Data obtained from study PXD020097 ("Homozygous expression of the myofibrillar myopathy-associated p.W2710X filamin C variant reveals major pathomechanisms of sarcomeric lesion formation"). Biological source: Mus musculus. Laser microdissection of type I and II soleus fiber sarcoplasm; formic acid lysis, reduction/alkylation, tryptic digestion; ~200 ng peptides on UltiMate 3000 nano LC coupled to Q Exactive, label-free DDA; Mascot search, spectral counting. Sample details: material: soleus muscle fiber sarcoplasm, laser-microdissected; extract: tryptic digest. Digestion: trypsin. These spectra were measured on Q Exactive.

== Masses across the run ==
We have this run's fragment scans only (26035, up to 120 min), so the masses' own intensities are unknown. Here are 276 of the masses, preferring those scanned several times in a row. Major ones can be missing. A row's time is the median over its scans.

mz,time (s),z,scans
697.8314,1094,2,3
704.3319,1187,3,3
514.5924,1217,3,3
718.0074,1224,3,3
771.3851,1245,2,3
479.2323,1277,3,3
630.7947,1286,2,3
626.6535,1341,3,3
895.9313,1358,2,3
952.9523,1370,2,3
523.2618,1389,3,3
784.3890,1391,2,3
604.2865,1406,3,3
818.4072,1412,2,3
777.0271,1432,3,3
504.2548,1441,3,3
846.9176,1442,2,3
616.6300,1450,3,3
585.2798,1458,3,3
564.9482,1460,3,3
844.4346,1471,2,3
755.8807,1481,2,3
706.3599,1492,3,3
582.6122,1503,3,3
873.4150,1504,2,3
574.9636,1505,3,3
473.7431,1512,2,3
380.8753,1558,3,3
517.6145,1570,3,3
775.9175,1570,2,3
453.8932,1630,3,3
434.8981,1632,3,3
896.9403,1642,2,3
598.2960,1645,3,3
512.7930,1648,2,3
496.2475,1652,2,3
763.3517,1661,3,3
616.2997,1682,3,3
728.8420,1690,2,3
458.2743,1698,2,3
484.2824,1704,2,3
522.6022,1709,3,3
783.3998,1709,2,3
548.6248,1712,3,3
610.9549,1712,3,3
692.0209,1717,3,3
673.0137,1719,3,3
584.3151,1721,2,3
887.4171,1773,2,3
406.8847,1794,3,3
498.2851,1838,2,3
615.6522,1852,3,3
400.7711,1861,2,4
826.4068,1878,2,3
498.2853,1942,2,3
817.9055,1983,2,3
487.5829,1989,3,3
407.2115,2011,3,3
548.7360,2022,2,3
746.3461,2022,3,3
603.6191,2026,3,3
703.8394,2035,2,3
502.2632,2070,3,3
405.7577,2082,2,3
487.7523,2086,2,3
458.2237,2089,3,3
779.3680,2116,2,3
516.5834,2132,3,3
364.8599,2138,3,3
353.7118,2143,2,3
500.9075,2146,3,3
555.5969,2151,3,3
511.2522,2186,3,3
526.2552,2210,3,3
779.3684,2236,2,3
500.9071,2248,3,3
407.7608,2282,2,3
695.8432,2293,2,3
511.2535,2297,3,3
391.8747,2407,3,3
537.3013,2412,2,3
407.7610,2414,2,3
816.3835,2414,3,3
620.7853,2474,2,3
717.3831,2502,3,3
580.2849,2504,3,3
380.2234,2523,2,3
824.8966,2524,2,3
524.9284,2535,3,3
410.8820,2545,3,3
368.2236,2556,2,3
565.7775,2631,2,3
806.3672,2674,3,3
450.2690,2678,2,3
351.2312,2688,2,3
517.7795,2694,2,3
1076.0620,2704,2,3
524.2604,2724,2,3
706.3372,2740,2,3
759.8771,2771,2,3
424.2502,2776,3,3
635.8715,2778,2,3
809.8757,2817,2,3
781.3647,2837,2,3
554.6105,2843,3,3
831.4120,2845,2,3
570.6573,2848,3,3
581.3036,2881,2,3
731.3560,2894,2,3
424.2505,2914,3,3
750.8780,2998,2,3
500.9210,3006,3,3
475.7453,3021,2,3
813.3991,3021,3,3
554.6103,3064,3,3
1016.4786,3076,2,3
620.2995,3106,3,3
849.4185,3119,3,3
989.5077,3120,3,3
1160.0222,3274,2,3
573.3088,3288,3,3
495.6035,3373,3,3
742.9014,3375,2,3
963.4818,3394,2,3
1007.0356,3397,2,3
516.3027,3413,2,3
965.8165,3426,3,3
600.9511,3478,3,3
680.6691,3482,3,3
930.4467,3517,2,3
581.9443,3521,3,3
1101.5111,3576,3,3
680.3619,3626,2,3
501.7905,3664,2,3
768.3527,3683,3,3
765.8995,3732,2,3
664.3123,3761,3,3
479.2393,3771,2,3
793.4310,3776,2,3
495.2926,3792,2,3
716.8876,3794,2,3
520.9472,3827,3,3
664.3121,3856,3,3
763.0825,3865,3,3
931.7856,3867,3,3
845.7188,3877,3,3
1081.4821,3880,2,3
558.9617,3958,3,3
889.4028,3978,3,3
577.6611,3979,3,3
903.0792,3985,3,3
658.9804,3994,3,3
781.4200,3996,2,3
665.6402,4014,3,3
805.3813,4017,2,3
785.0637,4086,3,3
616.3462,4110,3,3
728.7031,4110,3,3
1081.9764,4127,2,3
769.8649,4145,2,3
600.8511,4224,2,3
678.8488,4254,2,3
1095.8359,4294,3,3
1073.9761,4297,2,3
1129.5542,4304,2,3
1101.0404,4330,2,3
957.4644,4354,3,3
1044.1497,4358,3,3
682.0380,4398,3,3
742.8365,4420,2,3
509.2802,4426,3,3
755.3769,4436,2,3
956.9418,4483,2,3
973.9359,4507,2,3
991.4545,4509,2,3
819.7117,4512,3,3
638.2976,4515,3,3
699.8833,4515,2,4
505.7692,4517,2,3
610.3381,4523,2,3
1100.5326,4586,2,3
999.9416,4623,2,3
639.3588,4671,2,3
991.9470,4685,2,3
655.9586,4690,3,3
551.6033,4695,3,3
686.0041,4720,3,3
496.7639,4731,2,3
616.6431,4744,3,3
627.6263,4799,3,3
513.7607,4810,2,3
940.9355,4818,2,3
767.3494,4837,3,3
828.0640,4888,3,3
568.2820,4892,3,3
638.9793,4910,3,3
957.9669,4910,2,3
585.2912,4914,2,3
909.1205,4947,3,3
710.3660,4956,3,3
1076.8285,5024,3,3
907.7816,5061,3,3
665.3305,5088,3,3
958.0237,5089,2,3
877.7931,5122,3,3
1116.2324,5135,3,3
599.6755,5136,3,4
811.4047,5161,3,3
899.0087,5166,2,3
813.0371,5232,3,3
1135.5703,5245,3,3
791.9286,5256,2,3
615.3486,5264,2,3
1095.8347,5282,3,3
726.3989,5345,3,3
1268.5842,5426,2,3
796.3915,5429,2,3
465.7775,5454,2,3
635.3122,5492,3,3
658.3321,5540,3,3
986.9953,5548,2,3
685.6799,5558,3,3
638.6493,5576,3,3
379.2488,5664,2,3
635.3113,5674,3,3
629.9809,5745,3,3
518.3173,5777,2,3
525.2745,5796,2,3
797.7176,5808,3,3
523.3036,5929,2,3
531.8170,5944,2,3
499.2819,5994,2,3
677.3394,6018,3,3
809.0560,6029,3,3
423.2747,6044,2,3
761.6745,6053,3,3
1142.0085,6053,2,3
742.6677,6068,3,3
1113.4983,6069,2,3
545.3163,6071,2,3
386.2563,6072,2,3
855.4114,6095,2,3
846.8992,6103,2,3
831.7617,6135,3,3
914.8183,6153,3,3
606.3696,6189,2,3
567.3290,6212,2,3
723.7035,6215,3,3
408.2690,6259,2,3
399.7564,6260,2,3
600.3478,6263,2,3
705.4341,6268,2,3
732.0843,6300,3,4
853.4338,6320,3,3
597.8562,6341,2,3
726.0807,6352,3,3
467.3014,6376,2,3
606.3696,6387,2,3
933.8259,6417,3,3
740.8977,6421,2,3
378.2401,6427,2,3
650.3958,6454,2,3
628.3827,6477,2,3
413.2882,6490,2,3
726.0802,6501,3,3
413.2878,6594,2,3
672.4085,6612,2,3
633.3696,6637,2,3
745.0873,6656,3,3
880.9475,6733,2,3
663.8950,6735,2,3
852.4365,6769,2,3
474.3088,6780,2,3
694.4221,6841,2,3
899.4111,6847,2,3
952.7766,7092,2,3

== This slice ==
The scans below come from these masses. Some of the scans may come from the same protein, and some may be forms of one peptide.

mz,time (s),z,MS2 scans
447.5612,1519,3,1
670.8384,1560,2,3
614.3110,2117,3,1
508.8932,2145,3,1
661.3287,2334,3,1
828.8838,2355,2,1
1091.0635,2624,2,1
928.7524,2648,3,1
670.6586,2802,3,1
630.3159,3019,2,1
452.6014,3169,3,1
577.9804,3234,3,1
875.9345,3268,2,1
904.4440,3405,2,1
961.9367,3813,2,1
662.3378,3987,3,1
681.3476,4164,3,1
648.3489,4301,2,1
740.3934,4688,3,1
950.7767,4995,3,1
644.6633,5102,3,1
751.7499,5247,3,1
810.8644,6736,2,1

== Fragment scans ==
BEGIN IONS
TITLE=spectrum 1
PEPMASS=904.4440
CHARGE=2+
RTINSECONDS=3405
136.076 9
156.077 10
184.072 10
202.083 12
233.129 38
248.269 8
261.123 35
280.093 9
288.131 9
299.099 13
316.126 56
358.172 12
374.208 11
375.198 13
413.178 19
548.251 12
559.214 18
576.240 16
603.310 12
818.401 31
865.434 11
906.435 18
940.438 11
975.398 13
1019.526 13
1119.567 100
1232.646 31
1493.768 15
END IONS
Matched peaks:
- 375.198: y3 +NNK
- 603.310: y5 +DI
- 818.401: y7 +SQ
- 1119.567: y10 +TLS
- 1232.646: y11 +I
- 202.083: b2 +[Carbamidomethyl]-SG
- 316.126: b3 +N
- 413.178: b4 +P
- 576.240: b5 +Y
- 358.172: y3-NH3
- 184.072: b2-H2O
- 299.099: b3-NH3
- 559.214: b5-NH3
- 288.131: a3
- 548.251: a5
- 233.129: int PY-CO
- 261.123: int PY
- 374.208: int PYI
- 136.076: Y immonium
First choice: [Carbamidomethyl]-SGNPYITLSSQDINNK
Posterior probability: 70%
From: Alpha-actinin-3 (Actn3, O88990), if the peptide is right

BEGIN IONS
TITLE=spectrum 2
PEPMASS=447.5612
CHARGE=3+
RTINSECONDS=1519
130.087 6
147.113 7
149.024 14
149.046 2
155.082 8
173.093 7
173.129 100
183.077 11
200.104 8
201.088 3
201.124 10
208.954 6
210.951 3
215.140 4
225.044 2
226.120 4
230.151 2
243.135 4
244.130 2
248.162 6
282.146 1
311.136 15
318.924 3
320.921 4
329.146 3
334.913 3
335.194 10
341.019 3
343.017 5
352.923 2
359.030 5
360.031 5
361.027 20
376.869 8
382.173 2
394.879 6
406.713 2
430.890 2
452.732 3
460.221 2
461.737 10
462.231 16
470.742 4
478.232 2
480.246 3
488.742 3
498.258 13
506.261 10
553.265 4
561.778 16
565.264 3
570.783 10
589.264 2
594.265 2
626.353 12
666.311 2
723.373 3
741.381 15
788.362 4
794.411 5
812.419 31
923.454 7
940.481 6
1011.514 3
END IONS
Matched peaks:
- 147.113: y1 +K
- 248.162: y2 +T
- 335.194: y3 +S
- 498.258: y4 +Y
- 626.353: y5 +K
- 741.381: y6 +D
- 812.419: y7 +A
- 406.713: y7(2+)
- 940.481: y8 +Q
- 470.742: y8(2+)
- 1011.514: y9 +A
- 506.261: y9(2+)
- 570.783: y10(2+) +E
- 201.124: b2 +SL
- 130.087: y1-NH3
- 230.151: y2-H2O
- 480.246: y4-H2O
- 723.373: y6-H2O
- 794.411: y7-H2O
- 923.454: y8-NH3
- 461.737: y8-H2O(2+)
- 462.231: y8-NH3(2+)
- 561.778: y10-H2O(2+)
- 173.129: a2
- 173.093: int EA-CO
- 183.077: int EA-H2O
- 200.104: int AQ
- 201.088: int EA
- 215.140: int LE-CO
- 243.135: int LE
- 244.130: int DK
- 311.136: int EAQ-H2O
- 329.146: int EAQ
- 478.232: int ADKY
First choice: SLEAQADKYSTK
Posterior probability: 99%
From: Tropomyosin beta chain (Tpm2, P58774)

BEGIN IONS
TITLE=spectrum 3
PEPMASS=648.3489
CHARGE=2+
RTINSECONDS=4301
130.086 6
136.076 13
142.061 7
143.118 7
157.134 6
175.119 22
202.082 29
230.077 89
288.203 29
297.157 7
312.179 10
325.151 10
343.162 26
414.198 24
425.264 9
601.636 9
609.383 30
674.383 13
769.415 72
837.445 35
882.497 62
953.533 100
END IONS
Matched peaks:
- 175.119: y1 +R
- 312.179: y2 +H
- 425.264: y3 +I
- 609.383: y5 +AL
- 769.415: y6 +C[Carbamidomethyl]
- 882.497: y7 +L
- 953.533: y8 +A
- 230.077: b2 +[Carbamidomethyl]-DG
- 343.162: b3 +L
- 414.198: b4 +A
- 325.151: b3-H2O
- 202.082: a2
First choice: [Carbamidomethyl]-DGLALC[Carbamidomethyl]ALIHR
Posterior probability: 65%
Other candidates: D[Carbamidomethyl]GLALC[Carbamidomethyl]ALIHR, 5%
The doubt is over which residue is modified.
From: Alpha-actinin-3 (Actn3, O88990), if the peptide is right

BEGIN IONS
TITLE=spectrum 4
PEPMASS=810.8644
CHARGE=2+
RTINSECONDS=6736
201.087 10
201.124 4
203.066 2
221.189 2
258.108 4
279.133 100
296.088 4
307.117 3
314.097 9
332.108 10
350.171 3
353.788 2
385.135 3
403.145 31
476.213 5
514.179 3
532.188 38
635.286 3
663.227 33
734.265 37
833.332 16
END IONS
Matched peaks: -
First choice: no peptide assigned

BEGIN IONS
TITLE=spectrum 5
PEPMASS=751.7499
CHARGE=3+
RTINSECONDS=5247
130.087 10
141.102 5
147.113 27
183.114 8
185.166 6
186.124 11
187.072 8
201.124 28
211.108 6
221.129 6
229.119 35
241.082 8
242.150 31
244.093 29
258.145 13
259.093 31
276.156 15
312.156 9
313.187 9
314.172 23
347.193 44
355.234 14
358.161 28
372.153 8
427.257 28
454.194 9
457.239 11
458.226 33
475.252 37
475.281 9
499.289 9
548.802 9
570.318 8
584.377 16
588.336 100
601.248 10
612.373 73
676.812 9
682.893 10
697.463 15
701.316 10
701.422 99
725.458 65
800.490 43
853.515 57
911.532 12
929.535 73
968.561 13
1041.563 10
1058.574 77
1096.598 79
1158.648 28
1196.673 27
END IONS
Matched peaks:
- 147.113: y1 +K
- 276.156: y2 +E
- 347.193: y3 +A
- 475.252: y4 +Q
- 588.336: y5 +L
- 701.422: y6 +I
- 800.490: y7 +V
- 929.535: y8 +E
- 1058.574: y9 +E
- 186.124: b1 +[Carbamidomethyl]-K
- 499.289: b4 +LEA
- 612.373: b5 +L
- 725.458: b6 +L
- 853.515: b7 +Q
- 427.257: b7(2+)
- 1096.598: b10 +GGE
- 548.802: b10(2+)
- 130.087: y1-NH3
- 258.145: y2-H2O
- 457.239: y4-H2O
- 458.226: y4-NH3
- 141.102: b2-H2O(2+)
- 475.281: b9-H2O(2+)
- 584.377: a5
- 697.463: a6
- 187.072: int GE
- 201.124: int EV-CO
- 211.108: int EV-H2O
- 229.119: int EV
- 241.082: int EE-H2O
- 242.150: int LQ
- 244.093: int GGE
- 259.093: int EE
- 313.187: int LQA
- 314.172: int LEA
- 355.234: int LLQ
- 358.161: int EVE
- 372.153: int QGGE
First choice: [Carbamidomethyl]-KLEALLQGGEVEEVILQAEK
Posterior probability: 80%
Other candidates: K[Carbamidomethyl]LEALLQGGEVEEVILQAEK, 10%
The doubt is over which residue is modified.
From: NADH dehydrogenase [ubiquinone] 1 alpha subcomplex subunit 5 (Ndufa5, Q9CPP6)

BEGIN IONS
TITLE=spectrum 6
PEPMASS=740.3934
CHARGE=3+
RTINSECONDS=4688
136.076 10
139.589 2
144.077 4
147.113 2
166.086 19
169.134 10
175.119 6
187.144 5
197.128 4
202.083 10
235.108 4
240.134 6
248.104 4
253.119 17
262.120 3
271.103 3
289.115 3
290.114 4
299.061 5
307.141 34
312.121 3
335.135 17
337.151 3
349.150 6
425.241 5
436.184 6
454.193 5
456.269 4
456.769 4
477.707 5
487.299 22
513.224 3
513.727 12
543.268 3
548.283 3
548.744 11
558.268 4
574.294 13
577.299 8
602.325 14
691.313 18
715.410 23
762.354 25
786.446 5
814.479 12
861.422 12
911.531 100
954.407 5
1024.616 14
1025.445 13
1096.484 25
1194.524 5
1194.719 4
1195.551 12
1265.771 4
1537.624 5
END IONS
Matched peaks:
- 175.119: y1 +R
- 487.299: y4 +LAQ
- 602.325: y5 +D
- 715.410: y6 +L
- 814.479: y7 +V
- 911.531: y8 +P
- 456.269: y8(2+)
- 1024.616: y9 +L
- 1194.719: y11 +AV
- 335.135: b2 +[Carbamidomethyl]-NY
- 954.407: b8
- 477.707: b8(2+)
- 1025.445: b9 +A
- 513.224: b9(2+)
- 1096.484: b10 +A
- 548.744: b10(2+)
- 1195.551: b11 +V
- 144.077: a1
- 307.141: a2
- 169.134: int PV-CO
- 197.128: int PV
- 425.241: int PVLD
- 136.076: Y immonium
First choice: [Carbamidomethyl]-NYPEGHQAAAVLPVLDLAQR
Posterior probability: 70%
From: NADH dehydrogenase [ubiquinone] flavoprotein 2, mitochondrial (Ndufv2, Q9D6J6), if the peptide is right

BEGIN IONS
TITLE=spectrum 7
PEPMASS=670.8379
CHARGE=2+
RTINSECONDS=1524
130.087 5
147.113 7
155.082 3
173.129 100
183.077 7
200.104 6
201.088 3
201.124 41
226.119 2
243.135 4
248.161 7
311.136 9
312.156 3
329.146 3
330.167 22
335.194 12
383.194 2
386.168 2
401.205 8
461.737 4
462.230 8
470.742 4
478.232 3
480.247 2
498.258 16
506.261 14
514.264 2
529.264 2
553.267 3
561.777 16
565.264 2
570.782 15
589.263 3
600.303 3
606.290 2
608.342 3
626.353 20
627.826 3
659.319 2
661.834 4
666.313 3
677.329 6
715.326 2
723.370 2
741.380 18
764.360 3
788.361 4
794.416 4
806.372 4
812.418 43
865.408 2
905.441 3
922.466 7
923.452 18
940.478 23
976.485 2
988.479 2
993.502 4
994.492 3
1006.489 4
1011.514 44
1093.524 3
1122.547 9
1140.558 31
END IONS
The same neutral mass as scan 2, at another charge and at about the same time. Recurring here: that scan's y5, y6, y7, y8, y8(2+), y9, y9(2+) and y10(2+).
Matched peaks:
- 147.113: y1 +K
- 248.161: y2 +T
- 335.194: y3 +S
- 498.258: y4 +Y
- 626.353: y5 +K
- 741.380: y6 +D
- 812.418: y7 +A
- 940.478: y8 +Q
- 470.742: y8(2+)
- 1011.514: y9 +A
- 506.261: y9(2+)
- 1140.558: y10 +E
- 570.782: y10(2+)
- 201.124: b2 +SL
- 330.167: b3 +E
- 401.205: b4 +A
- 529.264: b5 +Q
- 600.303: b6 +A
- 715.326: b7 +D
- 1006.489: b9 +KY
- 1093.524: b10 +S
- 130.087: y1-NH3
- 480.247: y4-H2O
- 608.342: y5-H2O
- 723.370: y6-H2O
- 922.466: y8-H2O
- 923.452: y8-NH3
- 461.737: y8-H2O(2+)
- 462.230: y8-NH3(2+)
- 993.502: y9-H2O
- 994.492: y9-NH3
- 1122.547: y10-H2O
- 561.777: y10-H2O(2+)
- 312.156: b3-H2O
- 383.194: b4-H2O
- 988.479: b9-H2O
- 173.129: a2
- 661.834: precursor-H2O(2+)
- 183.077: int EA-H2O
- 200.104: int AQ
- 201.088: int EA
- 243.135: int LE
- 311.136: int EAQ-H2O
- 329.146: int EAQ
- 386.168: int AQAD
- 478.232: int ADKY
First choice: SLEAQADKYSTK
Posterior probability: 99%
From: Tropomyosin beta chain (Tpm2, P58774)

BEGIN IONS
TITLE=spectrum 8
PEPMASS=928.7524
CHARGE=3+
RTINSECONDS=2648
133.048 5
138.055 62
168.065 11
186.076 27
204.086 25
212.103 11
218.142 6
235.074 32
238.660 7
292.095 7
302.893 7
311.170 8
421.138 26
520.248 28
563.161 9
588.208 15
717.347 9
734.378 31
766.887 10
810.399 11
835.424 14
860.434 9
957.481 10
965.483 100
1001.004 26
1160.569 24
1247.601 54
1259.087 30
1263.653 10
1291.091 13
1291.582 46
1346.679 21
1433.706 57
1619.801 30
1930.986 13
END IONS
Matched peaks: -
First choice: none found

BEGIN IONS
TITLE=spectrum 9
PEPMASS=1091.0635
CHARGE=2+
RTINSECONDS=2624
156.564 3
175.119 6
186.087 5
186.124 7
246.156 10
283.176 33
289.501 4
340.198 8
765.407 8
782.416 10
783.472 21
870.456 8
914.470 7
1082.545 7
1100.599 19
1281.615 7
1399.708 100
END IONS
Matched peaks:
- 175.119: y1 +R
- 246.156: y2 +A
- 783.472: y7
- 1100.599: y10 +TSE
- 1399.708: y13 +PSD
- 782.416: b9
- 1082.545: precursor-NH3(2+)
- 186.087: int NA
- 186.124: int GK
- 283.176: int PGK
- 340.198: int GPGK
First choice: AVNASGPGKPSDTSEPVLVEAR
Posterior probability: 35%
From: Myomesin 2 (Myom2, Q14BI5), if the peptide is right

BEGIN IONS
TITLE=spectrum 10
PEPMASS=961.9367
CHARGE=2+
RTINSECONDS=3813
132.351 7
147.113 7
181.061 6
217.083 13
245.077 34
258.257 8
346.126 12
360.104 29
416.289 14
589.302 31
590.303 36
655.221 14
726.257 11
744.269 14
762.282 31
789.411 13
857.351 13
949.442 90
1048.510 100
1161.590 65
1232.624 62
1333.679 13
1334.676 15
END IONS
Matched peaks:
- 147.113: y1 +K
- 416.289: y4 +GLV
- 789.411: y8
- 949.442: y9 +C[Carbamidomethyl]
- 1048.510: y10 +V
- 1161.590: y11 +L
- 1232.624: y12 +A
- 1333.679: y13 +T
- 245.077: b2 +DE
- 360.104: b3 +D
- 762.282: b7
- 744.269: b7-H2O
- 857.351: b8-H2O
- 217.083: a2
- 346.126: int DET
- 1334.676: y13+i
First choice: DEDETTALVC[Carbamidomethyl]DNGSGLVK
Posterior probability: 99%
From: Actin, alpha skeletal muscle (Acta1, P68134)

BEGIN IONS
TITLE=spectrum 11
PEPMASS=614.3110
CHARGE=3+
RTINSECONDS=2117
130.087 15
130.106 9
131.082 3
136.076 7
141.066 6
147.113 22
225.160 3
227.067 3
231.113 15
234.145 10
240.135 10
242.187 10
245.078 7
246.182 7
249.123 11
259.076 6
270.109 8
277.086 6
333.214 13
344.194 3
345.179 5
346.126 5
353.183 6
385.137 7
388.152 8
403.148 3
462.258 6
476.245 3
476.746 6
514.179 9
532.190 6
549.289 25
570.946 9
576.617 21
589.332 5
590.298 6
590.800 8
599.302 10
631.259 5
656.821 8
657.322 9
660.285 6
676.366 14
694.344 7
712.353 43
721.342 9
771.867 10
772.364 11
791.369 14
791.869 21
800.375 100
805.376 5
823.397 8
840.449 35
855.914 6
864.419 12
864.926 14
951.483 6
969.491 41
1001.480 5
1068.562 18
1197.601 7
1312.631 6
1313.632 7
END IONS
Matched peaks:
- 147.113: y1 +K
- 246.182: y2 +V
- 333.214: y3 +S
- 462.258: y4 +E
- 549.289: y5 +S
- 712.353: y6 +Y
- 840.449: y7 +K
- 969.491: y8 +E
- 1068.562: y9 +V
- 1197.601: y10 +E
- 599.302: y10(2+)
- 1312.631: y11 +D
- 656.821: y11(2+)
- 721.342: y12(2+) +E
- 771.867: y13(2+) +T
- 800.375: y14(2+) +G
- 864.419: y15(2+) +K
- 576.617: y15(3+)
- 242.187: b2 +LK
- 1001.480: b9
- 130.087: y1-NH3
- 694.344: y6-H2O
- 951.483: y8-H2O
- 476.245: y8-H2O(2+)
- 590.298: y10-H2O(2+)
- 791.369: y14-H2O(2+)
- 791.869: y14-NH3(2+)
- 855.914: y15-NH3(2+)
- 225.160: b2-NH3
- 227.067: int ED-H2O
- 245.078: int ED
- 346.126: int TED
- 403.148: int GTED
- 136.076: Y immonium
- 590.800: y10-H2O(2+)+i
- 657.322: y11(2+)+i
- 772.364: y13(2+)+i
- 864.926: y15(2+)+i
- 1313.632: y11+i
First choice: LKGTEDEVEKYSESVK
Posterior probability: 99%
From: Tropomyosin beta chain (Tpm2, P58774)

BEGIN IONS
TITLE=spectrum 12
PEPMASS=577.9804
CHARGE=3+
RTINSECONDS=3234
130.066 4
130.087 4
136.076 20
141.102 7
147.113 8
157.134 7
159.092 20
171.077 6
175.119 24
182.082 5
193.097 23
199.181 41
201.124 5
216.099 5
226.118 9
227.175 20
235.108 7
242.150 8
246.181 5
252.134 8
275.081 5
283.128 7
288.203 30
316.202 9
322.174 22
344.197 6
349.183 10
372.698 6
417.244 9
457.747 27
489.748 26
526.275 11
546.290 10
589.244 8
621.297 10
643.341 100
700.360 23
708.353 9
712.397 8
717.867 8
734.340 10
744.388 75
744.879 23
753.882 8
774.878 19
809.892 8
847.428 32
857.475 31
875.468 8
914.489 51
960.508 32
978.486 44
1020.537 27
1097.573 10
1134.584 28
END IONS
Matched peaks:
- 175.119: y1 +R
- 288.203: y2 +L
- 417.244: y3 +E
- 546.290: y4 +E
- 643.341: y5 +P
- 322.174: y5(2+)
- 744.388: y6 +T
- 372.698: y6(2+)
- 857.475: y7 +I
- 1020.537: y8 +Y
- 1134.584: y9 +N
- 717.867: y12(2+) +GDK
- 227.175: b2 +IL
- 712.397: b7
- 875.468: b8 +Y
- 744.879: y13-NH3(2+)
- 199.181: a2
- 242.150: int LAG
- 136.076: Y immonium
First choice: ILAGDKNYITPEELR
Posterior probability: 99%
From: Alpha-actinin-3 (Actn3, O88990)

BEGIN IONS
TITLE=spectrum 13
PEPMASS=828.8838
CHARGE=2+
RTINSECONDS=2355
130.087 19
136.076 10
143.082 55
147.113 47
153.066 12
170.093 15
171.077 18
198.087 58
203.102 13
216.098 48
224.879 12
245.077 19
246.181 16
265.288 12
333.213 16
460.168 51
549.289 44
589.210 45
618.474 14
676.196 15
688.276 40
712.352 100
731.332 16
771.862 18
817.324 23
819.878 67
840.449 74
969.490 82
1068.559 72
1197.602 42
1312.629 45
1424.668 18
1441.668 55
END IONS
Relative to scan 11, this peptide measures about 184.16 Da lighter. The peaks in common include scan 11's y5, y6, y7, y8, y9, y10, y11 and y13(2+). Moved by the same mass: that scan's b9 to 817.324 (b7 here).
Matched peaks:
- 147.113: y1 +K
- 246.181: y2 +V
- 333.213: y3 +S
- 549.289: y5 +SE
- 712.352: y6 +Y
- 840.449: y7 +K
- 969.490: y8 +E
- 1068.559: y9 +V
- 1197.602: y10 +E
- 1312.629: y11 +D
- 1441.668: y12 +E
- 771.862: y13(2+) +T
- 216.098: b2 +[Carbamidomethyl]-GT
- 460.168: b4 +ED
- 589.210: b5 +E
- 688.276: b6 +V
- 817.324: b7 +E
- 130.087: y1-NH3
- 198.087: b2-H2O
- 819.878: precursor-H2O(2+)
- 245.077: int ED
- 136.076: Y immonium
First choice: [Carbamidomethyl]-GTEDEVEKYSESVK
Posterior probability: 90%
From: Tropomyosin beta chain (Tpm2, P58774)

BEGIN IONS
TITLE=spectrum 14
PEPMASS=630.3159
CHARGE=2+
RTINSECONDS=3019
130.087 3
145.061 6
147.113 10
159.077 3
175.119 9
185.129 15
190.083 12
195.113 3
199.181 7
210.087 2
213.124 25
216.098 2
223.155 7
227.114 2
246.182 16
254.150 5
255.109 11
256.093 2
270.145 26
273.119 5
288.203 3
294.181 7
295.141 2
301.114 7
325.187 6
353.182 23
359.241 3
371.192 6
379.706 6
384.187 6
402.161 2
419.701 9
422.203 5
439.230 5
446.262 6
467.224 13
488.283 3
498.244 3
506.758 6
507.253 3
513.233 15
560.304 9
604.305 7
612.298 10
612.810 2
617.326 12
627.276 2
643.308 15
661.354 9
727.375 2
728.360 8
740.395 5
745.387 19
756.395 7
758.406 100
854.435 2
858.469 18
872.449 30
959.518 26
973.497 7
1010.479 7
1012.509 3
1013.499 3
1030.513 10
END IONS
Matched peaks:
- 175.119: y1 +R
- 359.241: y3 +LA
- 488.283: y4 +E
- 617.326: y5 +E
- 745.387: y6 +Q
- 858.469: y7 +L
- 959.518: y8 +T
- 301.114: b2 +[Carbamidomethyl]-DQ
- 402.161: b3 +T
- 643.308: b5 +LQ
- 727.375: y6-H2O
- 728.360: y6-NH3
- 145.061: a1
- 273.119: a2
- 353.182: int LQE-H2O
- 371.192: int LQE
First choice: [Carbamidomethyl]-DQTLQEELAR
Posterior probability: 70%
From: Alpha-actinin-3 (Actn3, O88990), if the peptide is right

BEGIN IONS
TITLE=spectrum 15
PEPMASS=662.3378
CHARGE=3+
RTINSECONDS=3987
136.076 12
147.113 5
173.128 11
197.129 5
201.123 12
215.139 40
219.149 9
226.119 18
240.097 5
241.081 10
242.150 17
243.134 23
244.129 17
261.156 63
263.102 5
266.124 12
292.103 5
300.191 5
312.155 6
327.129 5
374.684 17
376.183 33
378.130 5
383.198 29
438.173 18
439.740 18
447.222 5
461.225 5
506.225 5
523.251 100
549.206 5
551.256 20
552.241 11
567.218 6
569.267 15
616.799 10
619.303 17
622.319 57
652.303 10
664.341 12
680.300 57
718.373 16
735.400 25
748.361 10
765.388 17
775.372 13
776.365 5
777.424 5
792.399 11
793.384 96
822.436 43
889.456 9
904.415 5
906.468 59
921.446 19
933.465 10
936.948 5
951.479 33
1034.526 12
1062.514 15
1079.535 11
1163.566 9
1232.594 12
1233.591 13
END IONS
Matched peaks:
- 147.113: y1 +K
- 261.156: y2 +N
- 376.183: y3 +D
- 523.251: y4 +F
- 622.319: y5 +V
- 735.400: y6 +L
- 822.436: y7 +S
- 951.479: y8 +E
- 1079.535: y9 +Q
- 243.134: b2 +LE
- 552.241: b5 +GDH
- 680.300: b6 +Q
- 793.384: b7 +L
- 906.468: b8 +L
- 1034.526: b9 +Q
- 1163.566: b10 +E
- 244.129: y2-NH3
- 506.225: y4-NH3
- 718.373: y6-NH3
- 933.465: y8-H2O
- 1062.514: y9-NH3
- 775.372: b7-H2O
- 1232.594: b11-H2O
- 616.799: b11-H2O(2+)
- 215.139: a2
- 652.303: a6
- 765.388: a7
- 173.128: int SL-CO
- 201.123: int SL
- 242.150: int QL
- 263.102: int FD
- 266.124: int HQ
- 300.191: int SLV
- 438.173: int GDHQ
- 1233.591: b11-H2O+i
First choice: LEGDHQLLQESLVFDNK
Posterior probability: 99%
From: Alpha-actinin-3 (Actn3, O88990)

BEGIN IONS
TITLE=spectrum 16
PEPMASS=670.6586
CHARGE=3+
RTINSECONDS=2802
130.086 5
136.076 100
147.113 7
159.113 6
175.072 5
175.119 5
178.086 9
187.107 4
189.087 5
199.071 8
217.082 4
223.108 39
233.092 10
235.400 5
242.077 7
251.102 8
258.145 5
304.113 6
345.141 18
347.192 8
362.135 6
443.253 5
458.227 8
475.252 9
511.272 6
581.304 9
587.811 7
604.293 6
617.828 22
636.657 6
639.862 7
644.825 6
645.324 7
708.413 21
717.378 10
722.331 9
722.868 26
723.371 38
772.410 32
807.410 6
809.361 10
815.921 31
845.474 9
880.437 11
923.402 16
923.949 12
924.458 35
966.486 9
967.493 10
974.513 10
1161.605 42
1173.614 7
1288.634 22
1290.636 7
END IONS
Matched peaks:
- 147.113: y1 +K
- 347.192: y3 +AE
- 475.252: y4 +Q
- 604.293: y5 +E
- 717.378: y6 +L
- 845.474: y7 +K
- 974.513: y8 +E
- 1173.614: y10 +AQ
- 1288.634: y11 +D
- 644.825: y11(2+)
- 722.868: y12(2+) +K[Formyl]
- 772.410: y13(2+) +V
- 815.921: y14(2+) +S
- 880.437: y15(2+) +E
- 923.949: y16(2+) +S
- 251.102: b2 +YS
- 722.331: b6
- 130.086: y1-NH3
- 258.145: y2-H2O
- 458.227: y4-NH3
- 807.410: y14-NH3(2+)
- 233.092: b2-H2O
- 362.135: b3-H2O
- 223.108: a2
- 159.113: int SV-CO
- 187.107: int SV
- 189.087: int SE-CO
- 199.071: int SE-H2O
- 217.082: int SE
- 304.113: int SES
- 136.076: Y immonium
- 645.324: y11(2+)+i
- 723.371: y12(2+)+i
First choice: YSESVK[Formyl]DAQEKLEQAEK
Posterior probability: 90%
From: Tropomyosin beta chain (Tpm2, P58774)

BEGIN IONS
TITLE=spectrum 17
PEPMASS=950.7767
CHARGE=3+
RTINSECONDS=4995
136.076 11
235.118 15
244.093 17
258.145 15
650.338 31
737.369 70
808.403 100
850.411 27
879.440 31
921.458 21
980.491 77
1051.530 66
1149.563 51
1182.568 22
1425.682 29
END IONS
Matched peaks:
- 650.338: y6
- 737.369: y7 +S
- 808.403: y8 +A
- 879.440: y9 +A
- 980.491: y10 +T
- 1051.530: y11 +A
- 1182.568: y12 +M
- 850.411: b6
- 921.458: b7 +A
- 1149.563: b9 +LD
- 1425.682: b11 +FE
- 258.145: y2-H2O
- 244.093: int EN
- 136.076: Y immonium
First choice: [Carbamidomethyl]-EKLC[Carbamidomethyl]YVALDFENEMATAASSSSLEK
Posterior probability: 15%
Other candidates: EK[Carbamidomethyl]LC[Carbamidomethyl]YVALDFENEMATAASSSSLEK, 10%; E[Carbamidomethyl]KLC[Carbamidomethyl]YVALDFENEMATAASSSSLEK, 10%
The doubt is over which residue is modified.
From: Actin, alpha skeletal muscle (Acta1, P68134) (or a close relative), if the peptide is right

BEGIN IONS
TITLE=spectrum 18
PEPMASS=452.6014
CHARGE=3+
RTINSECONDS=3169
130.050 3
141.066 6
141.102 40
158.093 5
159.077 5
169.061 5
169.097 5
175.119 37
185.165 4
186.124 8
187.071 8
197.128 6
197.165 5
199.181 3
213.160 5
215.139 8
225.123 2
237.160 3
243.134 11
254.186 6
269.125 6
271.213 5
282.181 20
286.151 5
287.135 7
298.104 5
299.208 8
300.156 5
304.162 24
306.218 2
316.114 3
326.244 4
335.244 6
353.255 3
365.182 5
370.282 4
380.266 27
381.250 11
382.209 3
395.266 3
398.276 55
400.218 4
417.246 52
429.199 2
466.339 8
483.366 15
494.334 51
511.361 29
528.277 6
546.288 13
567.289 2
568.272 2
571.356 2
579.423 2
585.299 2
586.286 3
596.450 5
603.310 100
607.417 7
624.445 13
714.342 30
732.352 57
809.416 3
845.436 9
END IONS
Matched peaks:
- 175.119: y1 +R
- 304.162: y2 +E
- 417.246: y3 +L
- 546.288: y4 +E
- 603.310: y5 +G
- 732.352: y6 +E
- 845.436: y7 +L
- 186.124: b1 +[Carbamidomethyl]-K
- 299.208: b2 +L
- 398.276: b3 +V
- 511.361: b4 +I
- 624.445: b5 +L
- 158.093: y1-NH3
- 286.151: y2-H2O
- 287.135: y2-NH3
- 400.218: y3-NH3
- 528.277: y4-H2O
- 585.299: y5-H2O
- 586.286: y5-NH3
- 714.342: y6-H2O
- 282.181: b2-NH3
- 141.102: b2-H2O(2+)
- 380.266: b3-H2O
- 381.250: b3-NH3
- 494.334: b4-NH3
- 607.417: b5-NH3
- 271.213: a2
- 370.282: a3
- 483.366: a4
- 596.450: a5
- 159.077: int EG-CO
- 169.061: int EG-H2O
- 185.165: int LV-CO
- 187.071: int EG
- 213.160: int LV
- 215.139: int LE-CO
- 225.123: int LE-H2O
- 243.134: int LE
- 298.104: int EGE-H2O
- 300.156: int LEG
- 316.114: int EGE
- 326.244: int LVI
- 429.199: int LEGE
First choice: [Carbamidomethyl]-KLVILEGELER
Posterior probability: 90%
From: Tropomyosin beta chain (Tpm2, P58774)

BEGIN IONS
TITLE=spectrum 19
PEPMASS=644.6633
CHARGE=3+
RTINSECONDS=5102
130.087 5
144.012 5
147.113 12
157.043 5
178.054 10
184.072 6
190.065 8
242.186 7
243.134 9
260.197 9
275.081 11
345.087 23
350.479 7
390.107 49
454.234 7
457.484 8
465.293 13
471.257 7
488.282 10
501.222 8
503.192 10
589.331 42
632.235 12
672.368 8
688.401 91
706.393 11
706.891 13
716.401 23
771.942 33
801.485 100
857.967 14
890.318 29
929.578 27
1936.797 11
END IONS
Matched peaks:
- 147.113: y1 +K
- 260.197: y2 +L
- 488.282: y4 +NN
- 589.331: y5 +T
- 688.401: y6 +V
- 801.485: y7 +I
- 929.578: y8 +K
- 465.293: y8(2+)
- 771.942: y13(2+)
- 857.967: y15(2+) +GD
- 275.081: b2 +[Carbamidomethyl]-C[Carbamidomethyl]G
- 390.107: b3 +D
- 503.192: b4 +L
- 632.235: b5 +E
- 890.318: b7 +EE
- 130.087: y1-NH3
- 242.186: y2-H2O
- 471.257: y4-NH3
- 706.393: y12-H2O(2+)
- 706.891: y12-NH3(2+)
- 190.065: a1
- 243.134: int LE
- 501.222: int LEEE
First choice: [Carbamidomethyl]-C[Carbamidomethyl]GDLEEELKIVTNNLK
Posterior probability: 90%
From: Tropomyosin beta chain (Tpm2, P58774)

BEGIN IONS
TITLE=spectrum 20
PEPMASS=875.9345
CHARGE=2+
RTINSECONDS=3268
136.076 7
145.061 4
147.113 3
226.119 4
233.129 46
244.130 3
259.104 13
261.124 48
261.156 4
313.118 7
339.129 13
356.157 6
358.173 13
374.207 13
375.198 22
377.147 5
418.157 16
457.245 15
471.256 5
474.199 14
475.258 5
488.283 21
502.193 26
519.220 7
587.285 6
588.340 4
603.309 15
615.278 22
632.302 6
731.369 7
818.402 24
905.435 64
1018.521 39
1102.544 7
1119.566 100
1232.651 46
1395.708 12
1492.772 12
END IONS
Matched peaks:
- 147.113: y1 +K
- 261.156: y2 +N
- 375.198: y3 +N
- 488.283: y4 +I
- 603.309: y5 +D
- 731.369: y6 +Q
- 818.402: y7 +S
- 905.435: y8 +S
- 1018.521: y9 +L
- 1119.566: y10 +T
- 1232.651: y11 +I
- 1395.708: y12 +Y
- 1492.772: y13 +P
- 145.061: b2 +SG
- 259.104: b3 +N
- 356.157: b4 +P
- 519.220: b5 +Y
- 632.302: b6 +I
- 244.130: y2-NH3
- 358.173: y3-NH3
- 471.256: y4-NH3
- 1102.544: y10-NH3
- 339.129: b4-NH3
- 502.193: b5-NH3
- 615.278: b6-NH3
- 233.129: int PY-CO
- 261.124: int PY
- 374.207: int PYI
- 418.157: int SSQD
- 475.258: int PYIT
- 588.340: int PYITL
- 136.076: Y immonium
First choice: SGNPYITLSSQDINNK
Posterior probability: 99%
From: Alpha-actinin-3 (Actn3, O88990)

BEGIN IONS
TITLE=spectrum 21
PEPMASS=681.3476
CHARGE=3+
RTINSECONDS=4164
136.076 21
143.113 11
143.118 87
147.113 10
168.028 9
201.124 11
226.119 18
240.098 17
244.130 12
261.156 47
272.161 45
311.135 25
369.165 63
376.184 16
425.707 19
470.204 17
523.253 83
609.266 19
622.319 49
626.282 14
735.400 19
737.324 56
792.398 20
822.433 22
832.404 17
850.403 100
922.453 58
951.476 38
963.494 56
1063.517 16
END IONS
Against scan 15, the neutral mass is about 57.03 Da heavier. The peaks in common include scan 15's y1, y2, y3, y4, y5, y6, y7 and y8. Shifted by that mass: scan 15's b5 to 609.266, b6 to 737.324, b7 to 850.403, b8 to 963.494.
Matched peaks:
- 147.113: y1 +K
- 261.156: y2 +N
- 376.184: y3 +D
- 523.253: y4 +F
- 622.319: y5 +V
- 735.400: y6 +L
- 822.433: y7 +S
- 951.476: y8 +E
- 609.266: b5
- 737.324: b6 +Q
- 369.165: b6(2+)
- 850.403: b7 +L
- 425.707: b7(2+)
- 963.494: b8 +L
- 244.130: y2-NH3
- 832.404: b7-H2O
- 143.118: a1
- 272.161: a2
- 201.124: int SL
First choice: [Carbamidomethyl]-LEGDHQLLQESLVFDNK
Posterior probability: 70%
From: Alpha-actinin-3 (Actn3, O88990), if the peptide is right

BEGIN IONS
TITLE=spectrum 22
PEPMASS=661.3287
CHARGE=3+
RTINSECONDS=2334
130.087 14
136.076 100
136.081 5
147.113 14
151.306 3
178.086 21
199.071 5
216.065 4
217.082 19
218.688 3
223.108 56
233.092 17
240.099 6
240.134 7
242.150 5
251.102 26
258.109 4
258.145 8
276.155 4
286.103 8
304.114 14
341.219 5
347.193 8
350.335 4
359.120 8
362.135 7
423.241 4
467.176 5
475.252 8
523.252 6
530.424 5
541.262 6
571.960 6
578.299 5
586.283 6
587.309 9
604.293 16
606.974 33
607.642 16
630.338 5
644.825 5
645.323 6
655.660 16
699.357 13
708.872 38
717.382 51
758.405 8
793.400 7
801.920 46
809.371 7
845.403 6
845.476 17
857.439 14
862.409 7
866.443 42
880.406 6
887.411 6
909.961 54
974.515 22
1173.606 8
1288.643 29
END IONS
Compared with scan 16, this peptide measures about 27.99 Da lighter. The peaks in common include scan 16's y4, y5, y6, y7, y8, y10, y11 and y11(2+). Moved by the same mass, divided by the ion's charge: that scan's y12(2+) to 708.872, y13(2+) to 758.405, y14(2+) to 801.920, y15(2+) to 866.443, y16(2+) to 909.961.
Matched peaks:
- 147.113: y1 +K
- 276.155: y2 +E
- 347.193: y3 +A
- 475.252: y4 +Q
- 604.293: y5 +E
- 717.382: y6 +L
- 845.476: y7 +K
- 423.241: y7(2+)
- 974.515: y8 +E
- 1173.606: y10 +AQ
- 587.309: y10(2+)
- 1288.643: y11 +D
- 644.825: y11(2+)
- 708.872: y12(2+) +K
- 758.405: y13(2+) +V
- 801.920: y14(2+) +S
- 866.443: y15(2+) +E
- 909.961: y16(2+) +S
- 606.974: y16(3+)
- 251.102: b2 +YS
- 467.176: b4 +ES
- 809.371: b7 +VKD
- 880.406: b8 +A
- 130.087: y1-NH3
- 258.145: y2-H2O
- 586.283: y5-H2O
- 578.299: y10-H2O(2+)
- 793.400: y14-NH3(2+)
- 857.439: y15-H2O(2+)
- 233.092: b2-H2O
- 362.135: b3-H2O
- 845.403: b15-NH3(2+)
- 223.108: a2
- 655.660: precursor-NH3(3+)
- 199.071: int SE-H2O
- 217.082: int SE
- 240.099: int QE-H2O
- 258.109: int QE
- 286.103: int SES-H2O
- 304.114: int SES
- 136.076: Y immonium
- 645.323: y11(2+)+i
First choice: YSESVKDAQEKLEQAEK
Posterior probability: 99%
From: Tropomyosin beta chain (Tpm2, P58774)

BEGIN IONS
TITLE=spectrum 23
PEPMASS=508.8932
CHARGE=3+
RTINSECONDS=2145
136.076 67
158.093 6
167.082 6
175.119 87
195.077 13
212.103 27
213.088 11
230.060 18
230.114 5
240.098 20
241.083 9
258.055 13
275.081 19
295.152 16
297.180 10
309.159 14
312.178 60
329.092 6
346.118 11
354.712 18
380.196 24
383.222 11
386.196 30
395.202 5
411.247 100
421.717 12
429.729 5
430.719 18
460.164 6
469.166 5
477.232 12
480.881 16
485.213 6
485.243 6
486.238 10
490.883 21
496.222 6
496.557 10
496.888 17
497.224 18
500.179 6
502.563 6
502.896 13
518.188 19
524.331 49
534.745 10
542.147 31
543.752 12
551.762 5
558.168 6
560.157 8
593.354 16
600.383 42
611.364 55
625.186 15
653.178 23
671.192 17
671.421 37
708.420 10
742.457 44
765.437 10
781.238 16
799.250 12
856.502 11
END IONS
Matched peaks:
- 175.119: y1 +R
- 312.178: y2 +H
- 411.247: y3 +V
- 524.331: y4 +I
- 611.364: y5 +S
- 708.420: y6 +P
- 354.712: y6(2+)
- 765.437: y7 +G
- 383.222: y7(2+)
- 560.157: b4
- 158.093: y1-NH3
- 295.152: y2-NH3
- 593.354: y5-H2O
- 297.180: y5-H2O(2+)
- 543.752: y10-H2O(2+)
- 240.098: b2-H2O
- 241.083: b2-NH3
- 542.147: b4-H2O
- 671.192: b5-H2O
- 799.250: b7-H2O
- 230.114: a2
- 502.896: precursor-H2O(3+)
- 136.076: Y immonium
First choice: QEYDEAGPSIVHR, carrying an aluminium ion in place of three protons (+23.958 Da) at an undetermined site
Posterior probability: 90%
From: Actin, alpha skeletal muscle (Acta1, P68134) (or a close relative)

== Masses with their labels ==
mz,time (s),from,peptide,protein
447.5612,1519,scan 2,SLEAQADKYSTK,Tpm2
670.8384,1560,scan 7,SLEAQADKYSTK,Tpm2
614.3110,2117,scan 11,LKGTEDEVEKYSESVK,Tpm2
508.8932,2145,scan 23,QEYDEAGPSIVHR with an aluminium ion in place of three protons (+23.958 Da) (unlocalised),Acta1 (or a close relative)
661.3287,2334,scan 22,YSESVKDAQEKLEQAEK,Tpm2
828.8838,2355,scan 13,[Carbamidomethyl]-GTEDEVEKYSESVK,Tpm2
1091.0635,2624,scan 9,AVNASGPGKPSDTSEPVLVEAR (only a guess),"Myom2, if the peptide is right"
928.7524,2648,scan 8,unlabelled,-
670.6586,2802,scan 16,YSESVK[Formyl]DAQEKLEQAEK,Tpm2
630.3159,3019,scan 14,[Carbamidomethyl]-DQTLQEELAR (uncertain),"Actn3, if the peptide is right"
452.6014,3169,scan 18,[Carbamidomethyl]-KLVILEGELER,Tpm2
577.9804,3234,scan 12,ILAGDKNYITPEELR,Actn3
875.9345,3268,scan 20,SGNPYITLSSQDINNK,Actn3
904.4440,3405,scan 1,[Carbamidomethyl]-SGNPYITLSSQDINNK (uncertain),"Actn3, if the peptide is right"
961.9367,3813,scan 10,DEDETTALVC[Carbamidomethyl]DNGSGLVK,Acta1
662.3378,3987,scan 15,LEGDHQLLQESLVFDNK,Actn3
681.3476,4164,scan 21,[Carbamidomethyl]-LEGDHQLLQESLVFDNK (uncertain),"Actn3, if the peptide is right"
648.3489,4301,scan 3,[Carbamidomethyl]-DGLALC[Carbamidomethyl]ALIHR (uncertain),"Actn3, if the peptide is right"
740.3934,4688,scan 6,[Carbamidomethyl]-NYPEGHQAAAVLPVLDLAQR (uncertain),"Ndufv2, if the peptide is right"
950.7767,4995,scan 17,[Carbamidomethyl]-EKLC[Carbamidomethyl]YVALDFENEMATAASSSSLEK (only a guess),"Acta1 (or a close relative), if the peptide is right"
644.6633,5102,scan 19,[Carbamidomethyl]-C[Carbamidomethyl]GDLEEELKIVTNNLK,Tpm2
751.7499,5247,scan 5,[Carbamidomethyl]-KLEALLQGGEVEEVILQAEK (site uncertain),Ndufa5
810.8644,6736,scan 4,unlabelled,-

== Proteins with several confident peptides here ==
- Scans 2, 7, 11, 13, 16, 18, 19 and 22: 6 peptides of Tropomyosin beta chain (Tpm2, P58774). These scans cover residues 50-76, 168-178 and 190-217 of its 284 residues.
- Scans 10 and 23: 2 peptides of Actin, alpha skeletal muscle (Acta1, P68134). These scans cover residues 3-20 and 362-374 of its 377 residues. 1 of the peptides could also come from a close relative. Scan 17 may belong here too.
- Scans 12, 15 and 20: 3 peptides of Alpha-actinin-3 (Actn3, O88990). These scans cover residues 601-616, 701-717 and 843-857 of its 900 residues. Scans 1, 3, 14 and 21 may belong here too.